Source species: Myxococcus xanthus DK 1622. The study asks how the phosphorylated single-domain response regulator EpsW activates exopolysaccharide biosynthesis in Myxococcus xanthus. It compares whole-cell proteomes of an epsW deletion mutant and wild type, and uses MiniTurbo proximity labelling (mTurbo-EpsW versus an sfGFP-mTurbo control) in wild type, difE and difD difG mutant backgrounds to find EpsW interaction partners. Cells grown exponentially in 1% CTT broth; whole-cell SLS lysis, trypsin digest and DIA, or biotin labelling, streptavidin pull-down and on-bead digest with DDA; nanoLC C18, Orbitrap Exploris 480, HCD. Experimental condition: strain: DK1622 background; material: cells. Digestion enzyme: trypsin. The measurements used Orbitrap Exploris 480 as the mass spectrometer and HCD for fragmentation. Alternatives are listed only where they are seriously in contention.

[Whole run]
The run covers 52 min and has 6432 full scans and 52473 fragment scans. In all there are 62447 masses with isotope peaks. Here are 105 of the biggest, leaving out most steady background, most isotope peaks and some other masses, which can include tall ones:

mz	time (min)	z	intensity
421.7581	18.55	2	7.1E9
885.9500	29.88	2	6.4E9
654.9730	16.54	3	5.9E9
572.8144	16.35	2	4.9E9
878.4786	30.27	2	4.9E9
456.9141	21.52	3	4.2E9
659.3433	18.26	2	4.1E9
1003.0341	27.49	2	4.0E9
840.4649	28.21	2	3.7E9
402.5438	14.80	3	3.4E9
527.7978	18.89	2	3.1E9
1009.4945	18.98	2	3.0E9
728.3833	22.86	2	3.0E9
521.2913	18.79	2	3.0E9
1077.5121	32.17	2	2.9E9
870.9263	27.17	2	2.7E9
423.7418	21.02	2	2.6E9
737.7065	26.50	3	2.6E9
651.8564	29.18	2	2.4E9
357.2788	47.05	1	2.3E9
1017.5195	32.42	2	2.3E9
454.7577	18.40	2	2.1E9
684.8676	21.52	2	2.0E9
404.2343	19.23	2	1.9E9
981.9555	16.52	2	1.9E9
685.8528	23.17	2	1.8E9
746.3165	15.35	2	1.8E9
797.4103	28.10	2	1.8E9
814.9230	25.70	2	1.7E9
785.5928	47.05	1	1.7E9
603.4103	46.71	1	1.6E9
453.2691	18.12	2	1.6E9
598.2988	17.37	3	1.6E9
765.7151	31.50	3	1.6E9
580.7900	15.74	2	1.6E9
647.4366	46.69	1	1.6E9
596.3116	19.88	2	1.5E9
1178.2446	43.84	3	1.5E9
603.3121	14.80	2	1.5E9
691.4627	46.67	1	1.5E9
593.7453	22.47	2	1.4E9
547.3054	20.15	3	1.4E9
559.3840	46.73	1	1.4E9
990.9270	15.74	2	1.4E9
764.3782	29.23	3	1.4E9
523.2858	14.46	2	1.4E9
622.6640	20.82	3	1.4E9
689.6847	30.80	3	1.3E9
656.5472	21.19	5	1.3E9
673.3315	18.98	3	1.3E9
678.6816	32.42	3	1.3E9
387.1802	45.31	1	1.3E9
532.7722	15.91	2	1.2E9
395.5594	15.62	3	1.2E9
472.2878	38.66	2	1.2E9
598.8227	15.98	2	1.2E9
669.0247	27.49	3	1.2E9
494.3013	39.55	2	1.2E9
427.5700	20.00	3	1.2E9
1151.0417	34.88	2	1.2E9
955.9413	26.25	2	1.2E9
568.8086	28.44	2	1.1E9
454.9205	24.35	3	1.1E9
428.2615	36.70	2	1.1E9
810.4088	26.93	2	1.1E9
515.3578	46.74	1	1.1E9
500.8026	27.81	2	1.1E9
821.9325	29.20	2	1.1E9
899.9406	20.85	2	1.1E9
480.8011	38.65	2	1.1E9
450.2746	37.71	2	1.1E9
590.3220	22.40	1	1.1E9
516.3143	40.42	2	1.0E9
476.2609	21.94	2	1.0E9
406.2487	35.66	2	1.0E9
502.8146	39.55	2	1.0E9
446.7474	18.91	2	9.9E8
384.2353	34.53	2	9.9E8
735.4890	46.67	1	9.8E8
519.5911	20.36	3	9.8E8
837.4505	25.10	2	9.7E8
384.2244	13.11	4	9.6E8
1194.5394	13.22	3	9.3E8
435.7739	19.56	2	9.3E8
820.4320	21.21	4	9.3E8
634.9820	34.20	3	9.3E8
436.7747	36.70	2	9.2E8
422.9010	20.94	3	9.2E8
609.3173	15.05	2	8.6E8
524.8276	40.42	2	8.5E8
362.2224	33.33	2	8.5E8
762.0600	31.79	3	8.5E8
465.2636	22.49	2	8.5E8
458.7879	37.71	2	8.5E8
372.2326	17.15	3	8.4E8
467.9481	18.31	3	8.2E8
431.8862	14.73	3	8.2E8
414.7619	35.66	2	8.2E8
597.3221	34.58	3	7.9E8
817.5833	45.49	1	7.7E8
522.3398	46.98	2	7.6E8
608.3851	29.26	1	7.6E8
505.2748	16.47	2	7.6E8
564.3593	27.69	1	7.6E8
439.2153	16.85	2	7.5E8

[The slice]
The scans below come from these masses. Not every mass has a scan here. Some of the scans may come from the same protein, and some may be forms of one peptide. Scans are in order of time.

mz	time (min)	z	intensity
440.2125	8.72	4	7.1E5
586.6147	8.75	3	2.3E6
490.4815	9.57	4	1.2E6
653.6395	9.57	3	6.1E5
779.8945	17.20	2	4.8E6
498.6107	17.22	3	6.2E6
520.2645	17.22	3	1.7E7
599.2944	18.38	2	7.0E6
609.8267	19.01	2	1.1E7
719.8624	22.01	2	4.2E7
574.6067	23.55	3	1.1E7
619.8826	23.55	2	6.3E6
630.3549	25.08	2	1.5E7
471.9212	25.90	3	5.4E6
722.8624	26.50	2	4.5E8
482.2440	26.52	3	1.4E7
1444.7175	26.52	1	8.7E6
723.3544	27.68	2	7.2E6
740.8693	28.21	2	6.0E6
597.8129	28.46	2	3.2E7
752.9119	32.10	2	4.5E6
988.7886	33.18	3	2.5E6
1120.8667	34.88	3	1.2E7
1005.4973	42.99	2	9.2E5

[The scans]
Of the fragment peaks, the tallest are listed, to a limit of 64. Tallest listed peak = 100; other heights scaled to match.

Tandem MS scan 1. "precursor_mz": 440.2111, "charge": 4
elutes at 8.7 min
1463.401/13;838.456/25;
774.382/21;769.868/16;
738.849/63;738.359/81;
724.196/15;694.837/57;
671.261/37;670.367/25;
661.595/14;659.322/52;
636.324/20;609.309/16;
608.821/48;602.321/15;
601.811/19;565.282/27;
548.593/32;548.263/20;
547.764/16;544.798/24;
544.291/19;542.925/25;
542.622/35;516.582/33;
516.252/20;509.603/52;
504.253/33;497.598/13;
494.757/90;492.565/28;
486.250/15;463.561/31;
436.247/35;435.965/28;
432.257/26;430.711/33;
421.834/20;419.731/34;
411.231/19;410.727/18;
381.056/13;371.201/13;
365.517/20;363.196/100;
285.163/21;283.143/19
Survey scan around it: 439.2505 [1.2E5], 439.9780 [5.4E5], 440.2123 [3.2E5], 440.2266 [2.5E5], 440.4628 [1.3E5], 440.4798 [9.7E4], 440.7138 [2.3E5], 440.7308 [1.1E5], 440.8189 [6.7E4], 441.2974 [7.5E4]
Match: PNASADDVKSHAESTTK, near certain
Source protein: Uncharacterized protein (MXAN_2455, Q1D9J7)
Explained peaks: y(10)+++ = 363.196; y(9)++ = 494.757; y(14)++ = 738.359; y(13)++ = 694.837; y(12)++ = 659.322; b(7) = 671.261; y(4) = 436.247; y(15)+++ iso1 = 516.582; y(8)++ = 430.711; y(13)+++ = 463.561; y(14)+++ = 492.565; y(5) = 565.282; y(6) = 636.324; y(5)-NH3 = 548.263; y(15)+++ = 516.252; b(3) = 283.143; y(10)++ = 544.291; y(11)++ = 601.811; y(9)-NH3++ = 486.250

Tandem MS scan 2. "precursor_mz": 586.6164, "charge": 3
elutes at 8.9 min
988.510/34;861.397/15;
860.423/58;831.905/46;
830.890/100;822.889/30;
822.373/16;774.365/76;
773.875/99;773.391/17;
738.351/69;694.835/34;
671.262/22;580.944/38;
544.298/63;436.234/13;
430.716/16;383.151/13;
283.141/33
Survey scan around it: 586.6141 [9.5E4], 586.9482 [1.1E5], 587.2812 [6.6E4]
Same neutral mass as scan 1, at another charge and at about the same time. Recurring here: scan 1's b(3), b(7), y(8)++, y(10)++, y(13)++ and y(14)++.
Match: PNASADDVKSHAESTTK, near certain
Source protein: Uncharacterized protein (MXAN_2455, Q1D9J7)
Explained peaks: y(16)++ = 830.890; y(15)++ = 773.875; y(14)++ = 738.351; y(10)++ = 544.298; y(8) = 860.423; prec-NH3+++ = 580.944; y(13)++ = 694.835; y(9) = 988.510; b(3) = 283.141; b(7) = 671.262; y(7) = 773.391; y(16)-NH3++ = 822.373; y(8)++ = 430.716; y(4) = 436.234

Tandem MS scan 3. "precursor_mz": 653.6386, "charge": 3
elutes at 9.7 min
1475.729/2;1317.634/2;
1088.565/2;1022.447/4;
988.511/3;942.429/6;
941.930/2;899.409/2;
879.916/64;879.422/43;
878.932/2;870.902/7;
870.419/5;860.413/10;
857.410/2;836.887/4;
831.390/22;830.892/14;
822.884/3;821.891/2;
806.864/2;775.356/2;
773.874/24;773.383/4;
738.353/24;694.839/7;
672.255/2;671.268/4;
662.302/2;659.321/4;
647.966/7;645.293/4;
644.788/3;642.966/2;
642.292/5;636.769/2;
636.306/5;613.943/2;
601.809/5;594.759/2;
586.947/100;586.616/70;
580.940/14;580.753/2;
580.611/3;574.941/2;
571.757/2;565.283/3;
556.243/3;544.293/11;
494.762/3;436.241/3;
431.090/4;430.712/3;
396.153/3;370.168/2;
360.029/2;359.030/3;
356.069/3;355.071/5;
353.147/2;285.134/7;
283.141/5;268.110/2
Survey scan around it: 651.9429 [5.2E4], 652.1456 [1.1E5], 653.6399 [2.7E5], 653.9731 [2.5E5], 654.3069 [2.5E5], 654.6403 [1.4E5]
Relative to scan 2, this peptide measures about 201.07 Da heavier. Recurring here: scan 2's y(8), y(8)++, y(9), y(10)++, y(13)++, y(14)++, y(15)++ and y(16)++.
Match: SNPNASADDVKSHAESTTK, near certain
Source protein: Uncharacterized protein (MXAN_2455, Q1D9J7)
Explained peaks: y(17)+++ iso1 = 586.947; y(17)+++ = 586.616; y(17)++ iso1 = 879.916; y(17)++ = 879.422; y(14)++ = 738.353; y(15)++ = 773.874; y(16)++ iso1 = 831.390; y(16)++ = 830.892; y(10)++ = 544.293; y(8) = 860.413; y(17)-NH3++ = 870.902; y(13)++ = 694.839; prec-NH3+++ = 647.966; b(7) = 642.292; y(17)-H2O++ = 870.419; y(11)++ = 601.809; int PNA = 283.141; y(12)++ = 659.321; y(7) = 773.383; y(9) = 988.511; y(9)++ = 494.762; y(5) = 565.283; y(4) = 436.241; b(4)-NH3 = 396.153; y(8)++ = 430.712; b(13)++ = 662.302; y(12) = 1317.634; y(16)-H2O++ = 821.891

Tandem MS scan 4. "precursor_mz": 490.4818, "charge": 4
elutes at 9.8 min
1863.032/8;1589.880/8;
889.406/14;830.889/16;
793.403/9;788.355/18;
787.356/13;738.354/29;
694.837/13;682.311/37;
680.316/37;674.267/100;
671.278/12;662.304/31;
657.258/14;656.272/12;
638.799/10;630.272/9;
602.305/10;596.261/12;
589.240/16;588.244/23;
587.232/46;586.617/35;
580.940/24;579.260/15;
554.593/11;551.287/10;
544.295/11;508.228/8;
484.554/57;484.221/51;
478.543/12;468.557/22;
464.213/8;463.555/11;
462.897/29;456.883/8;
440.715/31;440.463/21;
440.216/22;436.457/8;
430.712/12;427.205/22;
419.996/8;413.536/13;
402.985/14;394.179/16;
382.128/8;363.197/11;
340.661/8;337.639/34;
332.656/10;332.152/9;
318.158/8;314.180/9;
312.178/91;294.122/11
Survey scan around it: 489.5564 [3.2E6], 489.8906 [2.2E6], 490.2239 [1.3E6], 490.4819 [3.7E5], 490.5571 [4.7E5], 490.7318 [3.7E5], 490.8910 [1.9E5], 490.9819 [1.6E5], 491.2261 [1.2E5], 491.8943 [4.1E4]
The same neutral mass as scan 3, in a different charge state and at about the same time. Recurring here: that scan's b(13)++, y(8)++, y(10)++, y(13)++, y(14)++, y(16)++ and y(17)+++.
Match: SNPNASADDVKSHAESTTK, very likely
Source protein: Uncharacterized protein (MXAN_2455, Q1D9J7)
Explained peaks: b(5) = 484.221; y(17)+++ = 586.617; b(13)++ = 662.304; y(17)++++ iso2 = 440.715; y(14)++ = 738.354; y(17)++++ = 440.216; y(17)++++ iso1 = 440.463; y(16)++ = 830.889; y(13)++ = 694.837; y(8)++ = 430.712; y(10)++ = 544.295; y(13)+++ = 463.555; y(10)+++ = 363.197
Further peaks fit a co-eluting peptide: KM(+15.99)MTATLSC(+57.02)DHR (3+, m/z 489.56): y(2) = 312.178; y(3) = 427.205; b(4) = 508.228; y(5) = 674.267; b(6) = 680.316; y(6) = 787.356; b(7) = 793.403

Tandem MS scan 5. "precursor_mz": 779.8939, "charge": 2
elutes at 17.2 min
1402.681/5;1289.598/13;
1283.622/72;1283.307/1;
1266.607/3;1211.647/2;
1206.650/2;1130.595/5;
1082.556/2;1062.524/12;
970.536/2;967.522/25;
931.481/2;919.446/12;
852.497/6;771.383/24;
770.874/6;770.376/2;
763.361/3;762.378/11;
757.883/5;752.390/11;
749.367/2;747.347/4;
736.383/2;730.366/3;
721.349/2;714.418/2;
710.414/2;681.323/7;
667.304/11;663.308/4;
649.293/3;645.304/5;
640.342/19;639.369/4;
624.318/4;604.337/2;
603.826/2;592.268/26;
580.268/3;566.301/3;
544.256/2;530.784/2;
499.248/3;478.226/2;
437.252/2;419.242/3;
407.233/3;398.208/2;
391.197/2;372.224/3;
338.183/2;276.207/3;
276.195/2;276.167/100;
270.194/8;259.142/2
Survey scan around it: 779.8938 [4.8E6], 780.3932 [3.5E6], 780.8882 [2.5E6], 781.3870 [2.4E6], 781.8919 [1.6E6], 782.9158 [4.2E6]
Match: RIPGTDIVDNSDTR, near certain
Source protein: Lipoprotein (MXAN_2525, Q1D9C9)
Explained peaks: y(2) = 276.167; b(12) = 1283.622; y(5) = 592.268; b(9) = 967.522; prec-NH3++ = 771.383; b(6) = 640.342; y(12) = 1289.598; y(8) = 919.446; b(2) = 270.194; b(8) = 852.497; y(13) = 1402.681; y(12)++ = 645.304; b(12)-NH3 = 1266.607; y(2)-NH3 = 259.142; y(3) = 391.197; y(4) = 478.226

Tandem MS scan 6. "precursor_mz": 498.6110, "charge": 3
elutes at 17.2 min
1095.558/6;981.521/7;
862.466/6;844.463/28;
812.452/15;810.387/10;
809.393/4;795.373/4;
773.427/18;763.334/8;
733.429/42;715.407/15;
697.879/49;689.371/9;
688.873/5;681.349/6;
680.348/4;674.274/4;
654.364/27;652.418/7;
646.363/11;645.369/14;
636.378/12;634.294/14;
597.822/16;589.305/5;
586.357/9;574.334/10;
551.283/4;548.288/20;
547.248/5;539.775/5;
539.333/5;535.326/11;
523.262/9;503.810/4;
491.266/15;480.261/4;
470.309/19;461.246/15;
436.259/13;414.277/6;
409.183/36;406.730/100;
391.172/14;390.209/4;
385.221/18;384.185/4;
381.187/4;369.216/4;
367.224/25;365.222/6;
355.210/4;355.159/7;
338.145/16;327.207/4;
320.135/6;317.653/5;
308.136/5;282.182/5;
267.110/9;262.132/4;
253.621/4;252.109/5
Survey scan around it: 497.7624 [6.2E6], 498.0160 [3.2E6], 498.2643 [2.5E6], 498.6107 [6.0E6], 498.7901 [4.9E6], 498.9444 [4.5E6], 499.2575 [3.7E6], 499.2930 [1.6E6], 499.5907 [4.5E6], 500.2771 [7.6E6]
Match: VSLVNHAQAIAQSR, near certain
Source protein: Alpha-L-glutamate ligases, RimK family (MXAN_3061, Q1D7V4)
Explained peaks: y(13)++ = 697.879; y(8) = 844.463; y(12)++ = 654.364; y(10)++ = 548.288; y(7) = 773.427; y(11)++ = 597.822; y(4) = 461.246; y(9)++ = 491.266; y(6) = 645.369; y(5) = 574.334; y(13)-NH3++ = 689.371; y(9) = 981.521; y(10) = 1095.558; b(3)-H2O = 282.182; y(13)-H2O++ = 688.873; y(10)-NH3++ = 539.775; y(11)-NH3++ = 589.305; y(3) = 390.209
Further peaks fit a co-eluting peptide: EHAAPQEPTVAFAK (3+, m/z 499.26): b(2) = 267.110; b(3) = 338.145; b(4) = 409.183; y(4) = 436.259; y(5) = 535.326; b(6) = 634.294; y(7) = 733.429; b(7) = 763.334; y(8) = 862.466

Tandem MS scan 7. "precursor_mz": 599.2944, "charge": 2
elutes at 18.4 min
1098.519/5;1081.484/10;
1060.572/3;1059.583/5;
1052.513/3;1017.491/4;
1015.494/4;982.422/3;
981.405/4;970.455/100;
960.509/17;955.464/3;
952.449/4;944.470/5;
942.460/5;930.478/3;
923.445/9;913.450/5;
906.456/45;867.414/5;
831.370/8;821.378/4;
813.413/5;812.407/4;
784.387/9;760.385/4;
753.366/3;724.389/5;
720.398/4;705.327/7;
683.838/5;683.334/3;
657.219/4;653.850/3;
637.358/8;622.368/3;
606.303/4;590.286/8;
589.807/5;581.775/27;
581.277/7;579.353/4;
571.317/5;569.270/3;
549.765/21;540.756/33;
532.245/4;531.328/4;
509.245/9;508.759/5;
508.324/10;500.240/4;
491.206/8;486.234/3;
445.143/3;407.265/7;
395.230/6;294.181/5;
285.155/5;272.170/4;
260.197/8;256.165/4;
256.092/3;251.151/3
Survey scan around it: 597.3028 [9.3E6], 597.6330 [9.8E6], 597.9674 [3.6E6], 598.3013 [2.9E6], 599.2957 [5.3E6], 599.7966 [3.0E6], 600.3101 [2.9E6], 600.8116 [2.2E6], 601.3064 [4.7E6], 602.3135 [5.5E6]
Match: VQGEM(+15.99)ETFLK, near certain
Source protein: Uncharacterized protein (MXAN_2455, Q1D9J7)
Explained peaks: y(8) = 970.455; y(8)-CH4SO = 906.456; y(9)-H2O++ = 540.756; y(9)++ = 549.765; y(9)-NH3 = 1081.484; y(6) = 784.387; y(2) = 260.197; prec-H2O++ = 590.286; y(5) = 637.358; y(3) = 407.265; y(7) = 913.450; b(3) = 285.155; y(9) = 1098.519; y(6)-CH4SO = 720.398; y(8)-H2O = 952.449

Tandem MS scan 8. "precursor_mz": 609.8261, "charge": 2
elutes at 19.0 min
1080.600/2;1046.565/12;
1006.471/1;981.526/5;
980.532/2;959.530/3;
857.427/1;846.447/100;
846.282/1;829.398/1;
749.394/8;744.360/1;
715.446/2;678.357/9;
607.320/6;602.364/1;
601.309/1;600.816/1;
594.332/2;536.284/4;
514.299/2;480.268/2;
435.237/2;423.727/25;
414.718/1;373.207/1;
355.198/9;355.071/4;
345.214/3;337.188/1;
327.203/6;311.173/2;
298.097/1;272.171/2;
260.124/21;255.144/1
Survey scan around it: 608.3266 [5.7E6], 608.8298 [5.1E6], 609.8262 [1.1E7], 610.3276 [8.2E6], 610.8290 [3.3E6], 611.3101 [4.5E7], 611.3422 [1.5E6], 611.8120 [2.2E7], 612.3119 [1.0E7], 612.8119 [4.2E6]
Match: TASLPAAATYPR, near certain
Source protein: Transcriptional regulator, AraC family (MXAN_2216, Q1DA86)
Explained peaks: y(8) = 846.447; y(8)++ = 423.727; b(3) = 260.124; y(10) = 1046.565; y(6) = 678.357; b(4)-H2O = 355.198; y(7) = 749.394; y(5) = 607.320; y(4) = 536.284; a(4) = 345.214; y(9) = 959.530; y(2) = 272.171; y(9)++ = 480.268; int PAAA = 311.173; y(3) = 435.237; y(2)-NH3 = 255.144; b(4) = 373.207; prec-NH3++ = 601.309; y(8)-H2O++ = 414.718

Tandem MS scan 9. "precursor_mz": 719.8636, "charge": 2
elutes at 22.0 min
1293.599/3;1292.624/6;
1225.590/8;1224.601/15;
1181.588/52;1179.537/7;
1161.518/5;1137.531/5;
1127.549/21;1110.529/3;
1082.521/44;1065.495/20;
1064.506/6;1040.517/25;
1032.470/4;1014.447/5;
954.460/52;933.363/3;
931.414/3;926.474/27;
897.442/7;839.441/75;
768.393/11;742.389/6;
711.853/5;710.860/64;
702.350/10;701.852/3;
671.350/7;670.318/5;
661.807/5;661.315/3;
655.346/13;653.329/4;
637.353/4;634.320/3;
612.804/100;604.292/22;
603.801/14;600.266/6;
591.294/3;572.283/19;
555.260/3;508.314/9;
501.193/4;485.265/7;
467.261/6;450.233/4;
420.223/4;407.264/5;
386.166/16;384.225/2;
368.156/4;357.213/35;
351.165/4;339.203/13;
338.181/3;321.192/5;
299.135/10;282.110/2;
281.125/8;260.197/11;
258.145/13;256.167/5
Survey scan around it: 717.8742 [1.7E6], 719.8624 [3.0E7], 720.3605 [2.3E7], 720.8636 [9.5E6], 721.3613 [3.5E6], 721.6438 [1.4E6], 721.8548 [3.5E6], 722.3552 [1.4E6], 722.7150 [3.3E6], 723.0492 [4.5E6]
Against scan 7, the neutral mass is about 241.14 Da heavier. The peaks in common include that scan's y(2), y(3) and y(5).
Match: EKVQGEMETFLK, near certain
Source protein: Uncharacterized protein (MXAN_2455, Q1D9J7)
Explained peaks: prec-H2O++ = 710.860; y(10) = 1181.588; y(8) = 954.460; y(9) = 1082.521; b(3) = 357.213; y(9)-NH3 = 1065.495; y(11)++ = 655.346; b(3)-H2O = 339.203; b(2) = 258.145; y(2) = 260.197; y(6) = 768.393; y(4) = 508.314; b(10) = 1179.537; y(7) = 897.442; b(4) = 485.265; y(9)-H2O = 1064.506; b(11) = 1292.624; b(4)-H2O = 467.261; b(9)-H2O = 1014.447; y(3) = 407.264; b(10)-H2O = 1161.518; b(6)-H2O = 653.329; b(9) = 1032.470; y(5) = 637.353; b(8) = 931.414; y(10)++ = 591.294
Further peaks fit a co-eluting peptide: VDPSNSPAVSFYR (2+, m/z 719.85): y(2) = 338.181; y(4) = 572.283; b(6) = 600.266; y(5) = 671.350; y(6) = 742.389; y(7) = 839.441; y(8) = 926.474; y(9) = 1040.517; y(10) = 1127.549; y(11) = 1224.601

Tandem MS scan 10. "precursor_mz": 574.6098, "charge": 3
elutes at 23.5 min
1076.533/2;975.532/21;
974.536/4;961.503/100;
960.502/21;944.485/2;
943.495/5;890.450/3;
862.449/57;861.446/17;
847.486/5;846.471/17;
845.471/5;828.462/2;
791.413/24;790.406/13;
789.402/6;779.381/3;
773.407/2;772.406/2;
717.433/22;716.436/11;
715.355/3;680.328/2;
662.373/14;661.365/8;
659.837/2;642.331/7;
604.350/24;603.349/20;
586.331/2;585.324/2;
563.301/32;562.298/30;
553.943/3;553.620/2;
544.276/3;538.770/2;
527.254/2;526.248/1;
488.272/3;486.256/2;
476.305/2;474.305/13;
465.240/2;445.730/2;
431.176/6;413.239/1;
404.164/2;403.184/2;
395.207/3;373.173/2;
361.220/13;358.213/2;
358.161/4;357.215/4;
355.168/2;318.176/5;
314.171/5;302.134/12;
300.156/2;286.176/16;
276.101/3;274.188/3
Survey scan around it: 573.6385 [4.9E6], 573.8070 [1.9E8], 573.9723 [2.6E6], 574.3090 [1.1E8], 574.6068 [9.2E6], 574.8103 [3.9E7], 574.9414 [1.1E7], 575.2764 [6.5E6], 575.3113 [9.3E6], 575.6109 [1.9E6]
Match: none found

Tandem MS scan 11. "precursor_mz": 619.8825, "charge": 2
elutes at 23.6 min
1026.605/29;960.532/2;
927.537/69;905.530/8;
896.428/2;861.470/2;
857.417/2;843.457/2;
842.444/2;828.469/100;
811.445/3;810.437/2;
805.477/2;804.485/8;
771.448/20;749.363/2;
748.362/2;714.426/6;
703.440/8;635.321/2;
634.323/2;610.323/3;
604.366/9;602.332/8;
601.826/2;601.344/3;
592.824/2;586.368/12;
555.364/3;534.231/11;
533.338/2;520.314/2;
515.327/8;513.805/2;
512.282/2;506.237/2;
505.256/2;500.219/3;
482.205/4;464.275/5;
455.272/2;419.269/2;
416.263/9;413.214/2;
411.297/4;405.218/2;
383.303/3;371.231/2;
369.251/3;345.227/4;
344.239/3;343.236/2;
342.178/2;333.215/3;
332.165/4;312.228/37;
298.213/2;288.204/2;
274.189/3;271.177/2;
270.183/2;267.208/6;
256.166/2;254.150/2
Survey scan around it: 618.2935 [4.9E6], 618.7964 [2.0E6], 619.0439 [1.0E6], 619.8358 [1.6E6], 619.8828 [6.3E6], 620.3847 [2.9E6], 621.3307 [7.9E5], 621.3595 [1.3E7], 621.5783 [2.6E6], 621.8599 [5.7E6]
Match: VLVVGGQAVAAVR, near certain
Source protein: Alpha-L-glutamate ligases, RimK family (MXAN_3061, Q1D7V4)
Explained peaks: y(9) = 828.469; y(10) = 927.537; b(3) = 312.228; y(11) = 1026.605; y(8) = 771.448; y(6) = 586.368; y(4) = 416.263; y(5) = 515.327; y(7) = 714.426; y(10)++ = 464.275; y(3) = 345.227; b(4) = 411.297; a(4) = 383.303; int LVVG = 369.251; y(9)-NH3 = 811.445; y(2) = 274.189; int VVG = 256.166; y(11)++ = 513.805; int VGGQ = 342.178

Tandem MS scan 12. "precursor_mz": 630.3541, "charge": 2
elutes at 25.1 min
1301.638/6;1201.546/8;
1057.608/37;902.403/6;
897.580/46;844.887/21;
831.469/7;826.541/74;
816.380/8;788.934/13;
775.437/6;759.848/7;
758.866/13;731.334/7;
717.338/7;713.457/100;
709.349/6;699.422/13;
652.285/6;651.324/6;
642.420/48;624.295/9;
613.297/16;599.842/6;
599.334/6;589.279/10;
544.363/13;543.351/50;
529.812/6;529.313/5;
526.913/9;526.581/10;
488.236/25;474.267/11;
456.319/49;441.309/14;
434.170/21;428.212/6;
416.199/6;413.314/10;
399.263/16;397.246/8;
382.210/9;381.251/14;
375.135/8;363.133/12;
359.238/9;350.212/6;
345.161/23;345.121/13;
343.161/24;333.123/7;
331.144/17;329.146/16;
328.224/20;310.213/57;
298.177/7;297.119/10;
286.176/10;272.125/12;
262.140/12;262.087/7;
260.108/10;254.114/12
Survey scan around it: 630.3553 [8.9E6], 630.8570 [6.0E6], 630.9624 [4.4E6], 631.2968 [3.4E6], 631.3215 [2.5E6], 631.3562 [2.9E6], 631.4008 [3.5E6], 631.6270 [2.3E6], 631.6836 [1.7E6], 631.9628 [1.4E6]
Match: TTC(+57.02)ALAVSPLVK, near certain
Source protein: Transcriptional regulator, AraC family (MXAN_2216, Q1DA86)
Explained peaks: y(7) = 713.457; y(8) = 826.541; int PLV = 310.213; y(5) = 543.351; y(4) = 456.319; y(6) = 642.420; y(9) = 897.580; y(10) = 1057.608; int C(+57.02)AL = 345.161; b(4) = 434.170; b(3)-H2O = 345.121; b(3) = 363.133; int VSPL = 397.246; int TC(+57.02)A = 333.123; int SPL = 298.177; int TC(+57.02) = 262.087; int C(+57.02)ALA = 416.199; y(10)++ iso1 = 529.812; y(10)++ = 529.313

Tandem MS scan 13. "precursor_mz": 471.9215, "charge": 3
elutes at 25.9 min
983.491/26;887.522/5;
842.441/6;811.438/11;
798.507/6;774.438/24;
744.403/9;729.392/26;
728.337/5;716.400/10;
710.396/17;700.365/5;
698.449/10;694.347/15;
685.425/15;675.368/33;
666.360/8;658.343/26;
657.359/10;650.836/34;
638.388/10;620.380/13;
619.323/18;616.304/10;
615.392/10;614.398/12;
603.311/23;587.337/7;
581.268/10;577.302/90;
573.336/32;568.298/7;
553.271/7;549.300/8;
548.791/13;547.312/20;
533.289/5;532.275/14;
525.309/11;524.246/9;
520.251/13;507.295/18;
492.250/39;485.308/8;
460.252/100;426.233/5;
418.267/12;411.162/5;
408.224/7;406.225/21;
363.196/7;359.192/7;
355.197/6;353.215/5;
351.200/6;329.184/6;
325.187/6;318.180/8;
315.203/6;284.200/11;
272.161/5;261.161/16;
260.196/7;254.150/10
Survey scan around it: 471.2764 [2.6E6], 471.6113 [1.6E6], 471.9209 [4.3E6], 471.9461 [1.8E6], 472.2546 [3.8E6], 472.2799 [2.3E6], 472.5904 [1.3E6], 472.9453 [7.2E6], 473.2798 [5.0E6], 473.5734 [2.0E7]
Match: LFGIGDTHLPSTR, near certain
Source protein: Metallophosphoesterase (MXAN_0344, Q1DFF5)
Explained peaks: y(4) = 460.252; y(11)++ = 577.302; y(9)++ = 492.250; y(12)++ = 650.836; y(5) = 573.336; y(9) = 983.491; b(6) = 603.311; y(7)++ = 406.225; y(6) = 710.396; b(2) = 261.161; y(10)++ = 548.791; y(7) = 811.438; b(3) = 318.180; y(11)-H2O++ = 568.298; y(3) = 363.196; int GDTH = 411.162

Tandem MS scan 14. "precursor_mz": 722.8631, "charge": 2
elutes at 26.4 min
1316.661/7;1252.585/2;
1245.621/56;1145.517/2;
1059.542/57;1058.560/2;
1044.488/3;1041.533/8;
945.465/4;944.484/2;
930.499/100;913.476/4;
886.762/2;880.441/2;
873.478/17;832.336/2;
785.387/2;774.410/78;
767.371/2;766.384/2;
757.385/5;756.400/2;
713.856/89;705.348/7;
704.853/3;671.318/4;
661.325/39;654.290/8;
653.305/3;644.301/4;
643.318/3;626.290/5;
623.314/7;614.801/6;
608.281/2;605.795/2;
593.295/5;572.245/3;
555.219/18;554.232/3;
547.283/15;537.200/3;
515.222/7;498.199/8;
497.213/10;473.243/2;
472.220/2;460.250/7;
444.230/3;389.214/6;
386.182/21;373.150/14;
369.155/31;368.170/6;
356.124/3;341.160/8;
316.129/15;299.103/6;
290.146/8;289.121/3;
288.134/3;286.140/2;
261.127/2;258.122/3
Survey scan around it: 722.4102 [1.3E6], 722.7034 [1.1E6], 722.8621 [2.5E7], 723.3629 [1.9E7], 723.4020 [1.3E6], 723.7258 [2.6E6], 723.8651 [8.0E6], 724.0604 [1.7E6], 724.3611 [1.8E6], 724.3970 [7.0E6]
Match: QAWEGVLNSAVDR, near certain
Source protein: Uncharacterized protein (MXAN_2455, Q1D9J7)
Explained peaks: y(9) = 930.499; prec-H2O++ = 713.856; y(7) = 774.410; y(10) = 1059.542; y(11) = 1245.621; y(6) = 661.325; b(3)-NH3 = 369.155; b(3) = 386.182; b(5)-NH3 = 555.219; y(8) = 873.478; y(5) = 547.283; int WE = 316.129; int WEG = 373.150; b(4)-H2O = 497.213; y(2) = 290.146; y(10)-H2O = 1041.533; b(6)-NH3 = 654.290; b(4)-NH3 = 498.199; y(11)++ = 623.314; y(12) = 1316.661; y(4) = 460.250; b(4) = 515.222; y(11)-NH3++ = 614.801; y(3) = 389.214; b(3)-H2O = 368.170; y(7)-NH3 = 757.385; y(6)-NH3 = 644.301; y(9)-NH3 = 913.476; b(6) = 671.318; b(6)-H2O = 653.305; int AW = 258.122; y(6)-H2O = 643.318; b(5)-H2O = 554.232; int WE-CO = 288.134; b(5) = 572.245; y(7)-H2O = 756.400; int WEGV = 472.220; int EGV = 286.140; b(12)-H2O = 1252.585; b(7)-H2O = 766.384; b(7)-NH3 = 767.371

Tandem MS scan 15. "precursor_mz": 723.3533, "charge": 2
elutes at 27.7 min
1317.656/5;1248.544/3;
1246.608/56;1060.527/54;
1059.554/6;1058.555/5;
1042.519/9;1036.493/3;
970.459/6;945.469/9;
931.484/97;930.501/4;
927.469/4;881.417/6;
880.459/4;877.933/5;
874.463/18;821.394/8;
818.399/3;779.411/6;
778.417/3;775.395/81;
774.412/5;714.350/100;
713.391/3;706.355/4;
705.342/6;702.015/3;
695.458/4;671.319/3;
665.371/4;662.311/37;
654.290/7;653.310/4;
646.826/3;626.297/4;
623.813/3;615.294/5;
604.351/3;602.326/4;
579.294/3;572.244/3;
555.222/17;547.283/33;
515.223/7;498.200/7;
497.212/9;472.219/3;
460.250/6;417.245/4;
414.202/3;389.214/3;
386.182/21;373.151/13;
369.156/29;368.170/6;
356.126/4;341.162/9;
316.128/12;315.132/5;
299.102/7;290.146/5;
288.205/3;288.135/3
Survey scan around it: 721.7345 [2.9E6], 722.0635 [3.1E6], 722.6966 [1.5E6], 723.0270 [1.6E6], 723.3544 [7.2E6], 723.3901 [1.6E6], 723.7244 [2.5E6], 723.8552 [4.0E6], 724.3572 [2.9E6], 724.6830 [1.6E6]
Compared with scan 14, this peptide measures about 0.98 Da heavier. Shared peaks include that scan's b(3), b(4), b(5), b(6), y(2), y(3), y(4) and y(5). Shifted by that mass: scan 14's y(6) to 662.311, y(7) to 775.395, y(8) to 874.463, y(9) to 931.484, y(10) to 1060.527.
Match: QAWEGVLN(+0.98)SAVDR, near certain
Source protein: Uncharacterized protein (MXAN_2455, Q1D9J7)
Explained peaks: prec-H2O++ = 714.350; y(9) = 931.484; y(7) = 775.395; y(11) = 1246.608; y(10) = 1060.527; y(6) = 662.311; y(5) = 547.283; b(3)-NH3 = 369.156; b(3) = 386.182; y(8) = 874.463; b(5)-NH3 = 555.222; int WEG = 373.151; int WE = 316.128; b(4)-H2O = 497.212; y(10)-H2O = 1042.519; b(6)-NH3 = 654.290; b(4)-NH3 = 498.200; b(4) = 515.223; y(4) = 460.250; b(3)-H2O = 368.170; b(8)-H2O = 881.417; y(2) = 290.146; y(11)-NH3++ = 615.294; b(6)-H2O = 653.310; b(6) = 671.319; int WE-CO = 288.135; int WEGV = 472.219; y(3) = 389.214; y(11)++ = 623.813; b(5) = 572.244

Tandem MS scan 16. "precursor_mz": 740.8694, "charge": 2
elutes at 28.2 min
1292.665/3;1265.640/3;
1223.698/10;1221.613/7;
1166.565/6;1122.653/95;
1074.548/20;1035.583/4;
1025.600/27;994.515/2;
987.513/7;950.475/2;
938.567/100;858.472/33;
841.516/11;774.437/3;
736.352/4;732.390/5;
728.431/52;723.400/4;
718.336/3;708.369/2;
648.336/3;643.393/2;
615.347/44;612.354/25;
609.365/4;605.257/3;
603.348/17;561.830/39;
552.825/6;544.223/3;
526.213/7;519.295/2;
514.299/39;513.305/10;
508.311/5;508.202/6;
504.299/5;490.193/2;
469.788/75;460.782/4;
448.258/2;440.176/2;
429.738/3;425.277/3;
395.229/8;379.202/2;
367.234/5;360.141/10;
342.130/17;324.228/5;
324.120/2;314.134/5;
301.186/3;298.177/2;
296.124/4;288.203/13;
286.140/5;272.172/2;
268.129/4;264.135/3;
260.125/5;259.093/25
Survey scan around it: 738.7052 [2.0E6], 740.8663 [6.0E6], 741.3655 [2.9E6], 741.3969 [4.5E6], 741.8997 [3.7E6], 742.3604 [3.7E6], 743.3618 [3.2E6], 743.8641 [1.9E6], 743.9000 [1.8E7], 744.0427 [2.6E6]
Match: STAFSEPIEAFGPK, very likely
Source protein: Metallophosphoesterase (MXAN_0344, Q1DFF5)
Explained peaks: y(8) = 858.472; y(10) = 1074.548; y(11) = 1221.613; y(9) = 987.513; b(3) = 260.125; y(12) = 1292.665; y(8)++ = 429.738; b(6)-H2O = 605.257; y(6) = 648.336; y(3) = 301.186; y(4) = 448.258; y(5) = 519.295

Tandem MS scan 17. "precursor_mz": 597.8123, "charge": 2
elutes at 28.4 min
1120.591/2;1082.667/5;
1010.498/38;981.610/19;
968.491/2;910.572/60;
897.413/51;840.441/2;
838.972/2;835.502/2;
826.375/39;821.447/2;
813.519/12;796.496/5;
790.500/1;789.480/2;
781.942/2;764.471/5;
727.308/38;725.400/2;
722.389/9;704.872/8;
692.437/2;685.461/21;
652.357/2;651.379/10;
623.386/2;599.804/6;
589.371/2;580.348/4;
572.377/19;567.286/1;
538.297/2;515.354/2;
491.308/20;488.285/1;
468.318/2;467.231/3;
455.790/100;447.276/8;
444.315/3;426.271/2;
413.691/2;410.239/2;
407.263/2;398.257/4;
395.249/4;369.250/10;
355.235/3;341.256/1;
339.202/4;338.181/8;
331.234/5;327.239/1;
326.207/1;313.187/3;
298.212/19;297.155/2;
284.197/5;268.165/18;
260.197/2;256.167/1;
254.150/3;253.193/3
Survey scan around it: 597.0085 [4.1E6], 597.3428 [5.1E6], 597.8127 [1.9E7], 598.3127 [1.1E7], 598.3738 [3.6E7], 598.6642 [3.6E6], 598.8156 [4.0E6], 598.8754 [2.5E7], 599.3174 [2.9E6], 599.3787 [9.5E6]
Match: AILAVMEEYR, near certain
Source protein: Lipoprotein (MXAN_2525, Q1D9C9)
Explained peaks: y(7) = 897.413; y(6) = 826.375; y(5) = 727.308; y(8) = 1010.498; b(3) = 298.212; b(4) = 369.250; y(2) = 338.181; int LAV = 284.197; b(5) = 468.318; y(6)++ = 413.691; a(4) = 341.256
Further peaks fit a co-eluting peptide: LTAPQLGAIAIK (2+, m/z 598.37): y(2) = 260.197; y(3) = 331.234; y(4) = 444.315; y(5) = 515.354; y(6) = 572.377; y(7) = 685.461; y(8) = 813.519; y(9) = 910.572; y(10) = 981.610

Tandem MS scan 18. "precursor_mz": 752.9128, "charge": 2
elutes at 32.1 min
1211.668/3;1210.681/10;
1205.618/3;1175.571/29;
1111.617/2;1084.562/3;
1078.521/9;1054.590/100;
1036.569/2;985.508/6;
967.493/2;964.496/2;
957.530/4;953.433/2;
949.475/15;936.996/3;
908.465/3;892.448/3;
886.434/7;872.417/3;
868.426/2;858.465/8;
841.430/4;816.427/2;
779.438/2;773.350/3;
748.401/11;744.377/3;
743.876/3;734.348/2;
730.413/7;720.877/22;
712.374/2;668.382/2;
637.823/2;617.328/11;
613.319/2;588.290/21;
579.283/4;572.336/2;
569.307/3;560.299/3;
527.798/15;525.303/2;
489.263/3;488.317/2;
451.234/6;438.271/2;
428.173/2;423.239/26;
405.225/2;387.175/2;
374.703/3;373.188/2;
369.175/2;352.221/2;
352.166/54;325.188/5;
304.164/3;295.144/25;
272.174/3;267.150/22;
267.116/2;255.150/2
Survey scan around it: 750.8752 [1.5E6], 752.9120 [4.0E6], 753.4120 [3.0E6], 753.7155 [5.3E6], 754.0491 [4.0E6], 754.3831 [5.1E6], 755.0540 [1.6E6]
Match: no reliable match
Some peaks fit a peptide that may have been co-isolated: LTDSPVC(+57.02)LVVPEGGSPAYLER (3+, m/z 753.72): y(2) = 304.164; b(6) = 613.319; y(6) = 748.401; b(7) = 773.350; b(8) = 886.434; y(8) = 892.448; y(9) = 949.475; b(9) = 985.508; y(10) = 1078.521; y(11) = 1175.571

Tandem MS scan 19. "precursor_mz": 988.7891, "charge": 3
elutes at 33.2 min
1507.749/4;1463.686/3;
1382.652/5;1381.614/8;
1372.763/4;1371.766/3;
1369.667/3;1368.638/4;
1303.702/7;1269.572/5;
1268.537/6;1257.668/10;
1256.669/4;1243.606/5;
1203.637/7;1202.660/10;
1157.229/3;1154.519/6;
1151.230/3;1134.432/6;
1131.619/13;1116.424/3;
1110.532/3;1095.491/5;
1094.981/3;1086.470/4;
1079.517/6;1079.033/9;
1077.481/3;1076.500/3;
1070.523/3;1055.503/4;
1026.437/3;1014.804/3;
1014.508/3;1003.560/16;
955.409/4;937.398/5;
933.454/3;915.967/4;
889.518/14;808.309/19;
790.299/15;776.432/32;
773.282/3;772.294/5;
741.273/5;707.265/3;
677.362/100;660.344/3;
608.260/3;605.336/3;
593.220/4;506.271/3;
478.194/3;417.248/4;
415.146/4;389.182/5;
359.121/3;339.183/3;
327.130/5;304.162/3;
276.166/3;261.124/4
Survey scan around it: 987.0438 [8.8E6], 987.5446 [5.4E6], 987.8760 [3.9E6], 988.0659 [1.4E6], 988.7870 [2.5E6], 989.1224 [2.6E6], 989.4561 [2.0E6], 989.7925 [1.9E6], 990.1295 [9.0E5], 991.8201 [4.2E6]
Match: SFQDDGGTPNDPSDDLTAQNLVPYLER, near certain
Source protein: Lipoprotein (MXAN_2525, Q1D9C9)
Explained peaks: y(5) = 677.362; y(6) = 776.432; b(8) = 808.309; y(8) = 1003.560; b(8)-H2O = 790.299; y(7) = 889.518; y(9) = 1131.619; y(10) = 1202.660; y(19)++ = 1079.033; y(11) = 1303.702; b(11) = 1134.432; int PND = 327.130; int DPSD = 415.146; b(5) = 593.220; int PY = 261.124; y(16)++ = 915.967; y(3) = 417.248; y(5)-NH3 = 660.344; b(7) = 707.265; int QDD = 359.121; y(2) = 304.162; b(11)-H2O = 1116.424; b(4) = 478.194; y(19)-NH3++ = 1070.523; y(5)++ = 339.183

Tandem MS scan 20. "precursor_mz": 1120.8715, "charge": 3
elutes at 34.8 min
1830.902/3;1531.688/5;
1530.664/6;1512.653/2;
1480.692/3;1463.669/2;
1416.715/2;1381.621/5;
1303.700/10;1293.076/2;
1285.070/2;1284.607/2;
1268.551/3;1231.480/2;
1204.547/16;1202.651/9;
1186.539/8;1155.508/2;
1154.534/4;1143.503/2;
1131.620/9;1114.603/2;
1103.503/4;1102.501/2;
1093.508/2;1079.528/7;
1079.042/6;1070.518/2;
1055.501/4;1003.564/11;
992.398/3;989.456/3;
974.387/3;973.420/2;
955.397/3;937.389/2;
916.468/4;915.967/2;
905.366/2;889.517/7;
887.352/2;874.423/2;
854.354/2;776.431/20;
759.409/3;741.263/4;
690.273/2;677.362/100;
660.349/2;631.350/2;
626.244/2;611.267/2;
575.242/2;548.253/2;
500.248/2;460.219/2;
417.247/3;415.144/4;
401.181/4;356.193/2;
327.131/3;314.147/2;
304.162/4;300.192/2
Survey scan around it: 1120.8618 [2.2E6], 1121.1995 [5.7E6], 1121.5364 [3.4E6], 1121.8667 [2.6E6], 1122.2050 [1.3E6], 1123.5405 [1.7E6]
Relative to scan 19, this peptide measures about 396.25 Da heavier. Recurring here: scan 19's y(6), y(7), y(8), y(9), y(10), y(11), y(16)++ and y(19)++. Moved by the same mass: scan 19's b(4) to 874.423 (b(8) here), b(5) to 989.456 (b(9) here), b(7) to 1103.503 (b(11) here), b(8) to 1204.547 (b(12) here), b(11) to 1530.664 (b(15) here).
Match: LVSPSFQDDGGTPNDPSDDLTAQNLVPYLER, near certain
Source protein: Lipoprotein (MXAN_2525, Q1D9C9)
Explained peaks: y(5) = 677.362; y(6) = 776.431; b(12) = 1204.547; y(8) = 1003.564; y(11) = 1303.700; y(10) = 1202.651; y(9) = 1131.620; b(12)-H2O = 1186.539; y(7) = 889.517; b(15) = 1530.664; y(19)++ = 1079.042; b(11) = 1103.503; y(2) = 304.162; int DPSD = 415.144; y(16)++ iso1 = 916.468; int PND = 327.131; y(3) = 417.247; b(7) = 759.409; b(9) = 989.456; y(16) = 1830.902; int PSFQD = 575.242; b(15)-H2O = 1512.653; y(24)-NH3++ = 1293.076; int PSFQDD = 690.273; y(16)++ = 915.967; b(6) = 631.350; b(8) = 874.423; int QNL = 356.193; y(9)-NH3 = 1114.603; b(3) = 300.192; y(19)-NH3++ = 1070.518; int PNDPSD = 626.244; int AQN = 314.147; int PSFQ = 460.219

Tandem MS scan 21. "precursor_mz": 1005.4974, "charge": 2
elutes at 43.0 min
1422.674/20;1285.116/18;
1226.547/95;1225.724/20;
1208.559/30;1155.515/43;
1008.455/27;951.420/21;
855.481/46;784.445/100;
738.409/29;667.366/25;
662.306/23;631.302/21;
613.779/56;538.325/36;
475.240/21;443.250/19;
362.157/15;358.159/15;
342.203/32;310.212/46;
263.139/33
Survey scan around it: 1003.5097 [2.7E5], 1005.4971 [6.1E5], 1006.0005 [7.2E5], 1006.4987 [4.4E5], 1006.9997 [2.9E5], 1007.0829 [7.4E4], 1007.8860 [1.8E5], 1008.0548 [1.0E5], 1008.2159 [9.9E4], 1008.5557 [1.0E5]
Match: YVLASC(+57.02)DAAGFAPVLLDEV, very likely
Source protein: Metallophosphoesterase (MXAN_0344, Q1DFF5)
Explained peaks: y(7) = 784.445; b(12) = 1226.547; y(8) = 855.481; int PVL = 310.212; b(11) = 1155.515; int PVLLD = 538.325; b(2) = 263.139; int LLD = 342.203; int PVLLDE = 667.366; b(9) = 951.420; y(4) = 475.240; b(14) = 1422.674; y(3) = 362.157; int LDE = 358.159

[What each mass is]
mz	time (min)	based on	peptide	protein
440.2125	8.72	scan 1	PNASADDVKSHAESTTK	Uncharacterized protein (Q1D9J7)
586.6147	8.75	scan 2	PNASADDVKSHAESTTK	Uncharacterized protein (Q1D9J7)
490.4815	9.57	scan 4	SNPNASADDVKSHAESTTK	Uncharacterized protein (Q1D9J7)
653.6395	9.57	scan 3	SNPNASADDVKSHAESTTK	Uncharacterized protein (Q1D9J7)
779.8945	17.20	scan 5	RIPGTDIVDNSDTR	Lipoprotein (Q1D9C9)
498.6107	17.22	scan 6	VSLVNHAQAIAQSR	Alpha-L-glutamate ligases, RimK family (Q1D7V4)
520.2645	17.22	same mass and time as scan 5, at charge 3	RIPGTDIVDNSDTR	Lipoprotein (Q1D9C9)
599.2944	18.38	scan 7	VQGEM(+15.99)ETFLK	Uncharacterized protein (Q1D9J7)
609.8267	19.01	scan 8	TASLPAAATYPR	Transcriptional regulator, AraC family (Q1DA86)
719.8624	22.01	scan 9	EKVQGEMETFLK	Uncharacterized protein (Q1D9J7)
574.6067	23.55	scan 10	not assigned	-
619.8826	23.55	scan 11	VLVVGGQAVAAVR	Alpha-L-glutamate ligases, RimK family (Q1D7V4)
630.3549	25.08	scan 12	TTC(+57.02)ALAVSPLVK	Transcriptional regulator, AraC family (Q1DA86)
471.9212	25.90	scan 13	LFGIGDTHLPSTR	Metallophosphoesterase (Q1DFF5)
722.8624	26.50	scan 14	QAWEGVLNSAVDR	Uncharacterized protein (Q1D9J7)
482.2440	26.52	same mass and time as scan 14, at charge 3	QAWEGVLNSAVDR	Uncharacterized protein (Q1D9J7)
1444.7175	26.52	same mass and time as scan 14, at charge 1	QAWEGVLNSAVDR	Uncharacterized protein (Q1D9J7)
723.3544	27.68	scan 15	QAWEGVLN(+0.98)SAVDR	Uncharacterized protein (Q1D9J7)
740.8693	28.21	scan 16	STAFSEPIEAFGPK	Metallophosphoesterase (Q1DFF5)
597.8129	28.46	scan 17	AILAVMEEYR	Lipoprotein (Q1D9C9)
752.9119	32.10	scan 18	not assigned	-
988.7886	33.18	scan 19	SFQDDGGTPNDPSDDLTAQNLVPYLER	Lipoprotein (Q1D9C9)
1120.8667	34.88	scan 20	LVSPSFQDDGGTPNDPSDDLTAQNLVPYLER	Lipoprotein (Q1D9C9)
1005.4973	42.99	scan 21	YVLASC(+57.02)DAAGFAPVLLDEV	Metallophosphoesterase (Q1DFF5)

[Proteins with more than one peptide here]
- Scans 1, 2, 3, 4, 7, 9, 14 and 15: 5 peptides of Uncharacterized protein (MXAN_2455, Q1D9J7). These scans cover residues 26-38 and 61-91 of its 125 residues.
- Scans 5, 17, 19 and 20: 4 peptides of Lipoprotein (MXAN_2525, Q1D9C9). These scans cover residues 21-44 and 58-88 of its 155 residues.
- Scans 6 and 11: 2 peptides of Alpha-L-glutamate ligases, RimK family (MXAN_3061, Q1D7V4). These scans cover residues 85-98 and 189-201 of its 333 residues.
- Scans 8 and 12: 2 peptides of Transcriptional regulator, AraC family (MXAN_2216, Q1DA86). These scans cover residues 21-32 and 99-110 of its 261 residues.
- Scans 13, 16 and 21: 3 peptides of Metallophosphoesterase (MXAN_0344, Q1DFF5). These scans cover residues 3-15, 189-202 and 227-245 of its 245 residues.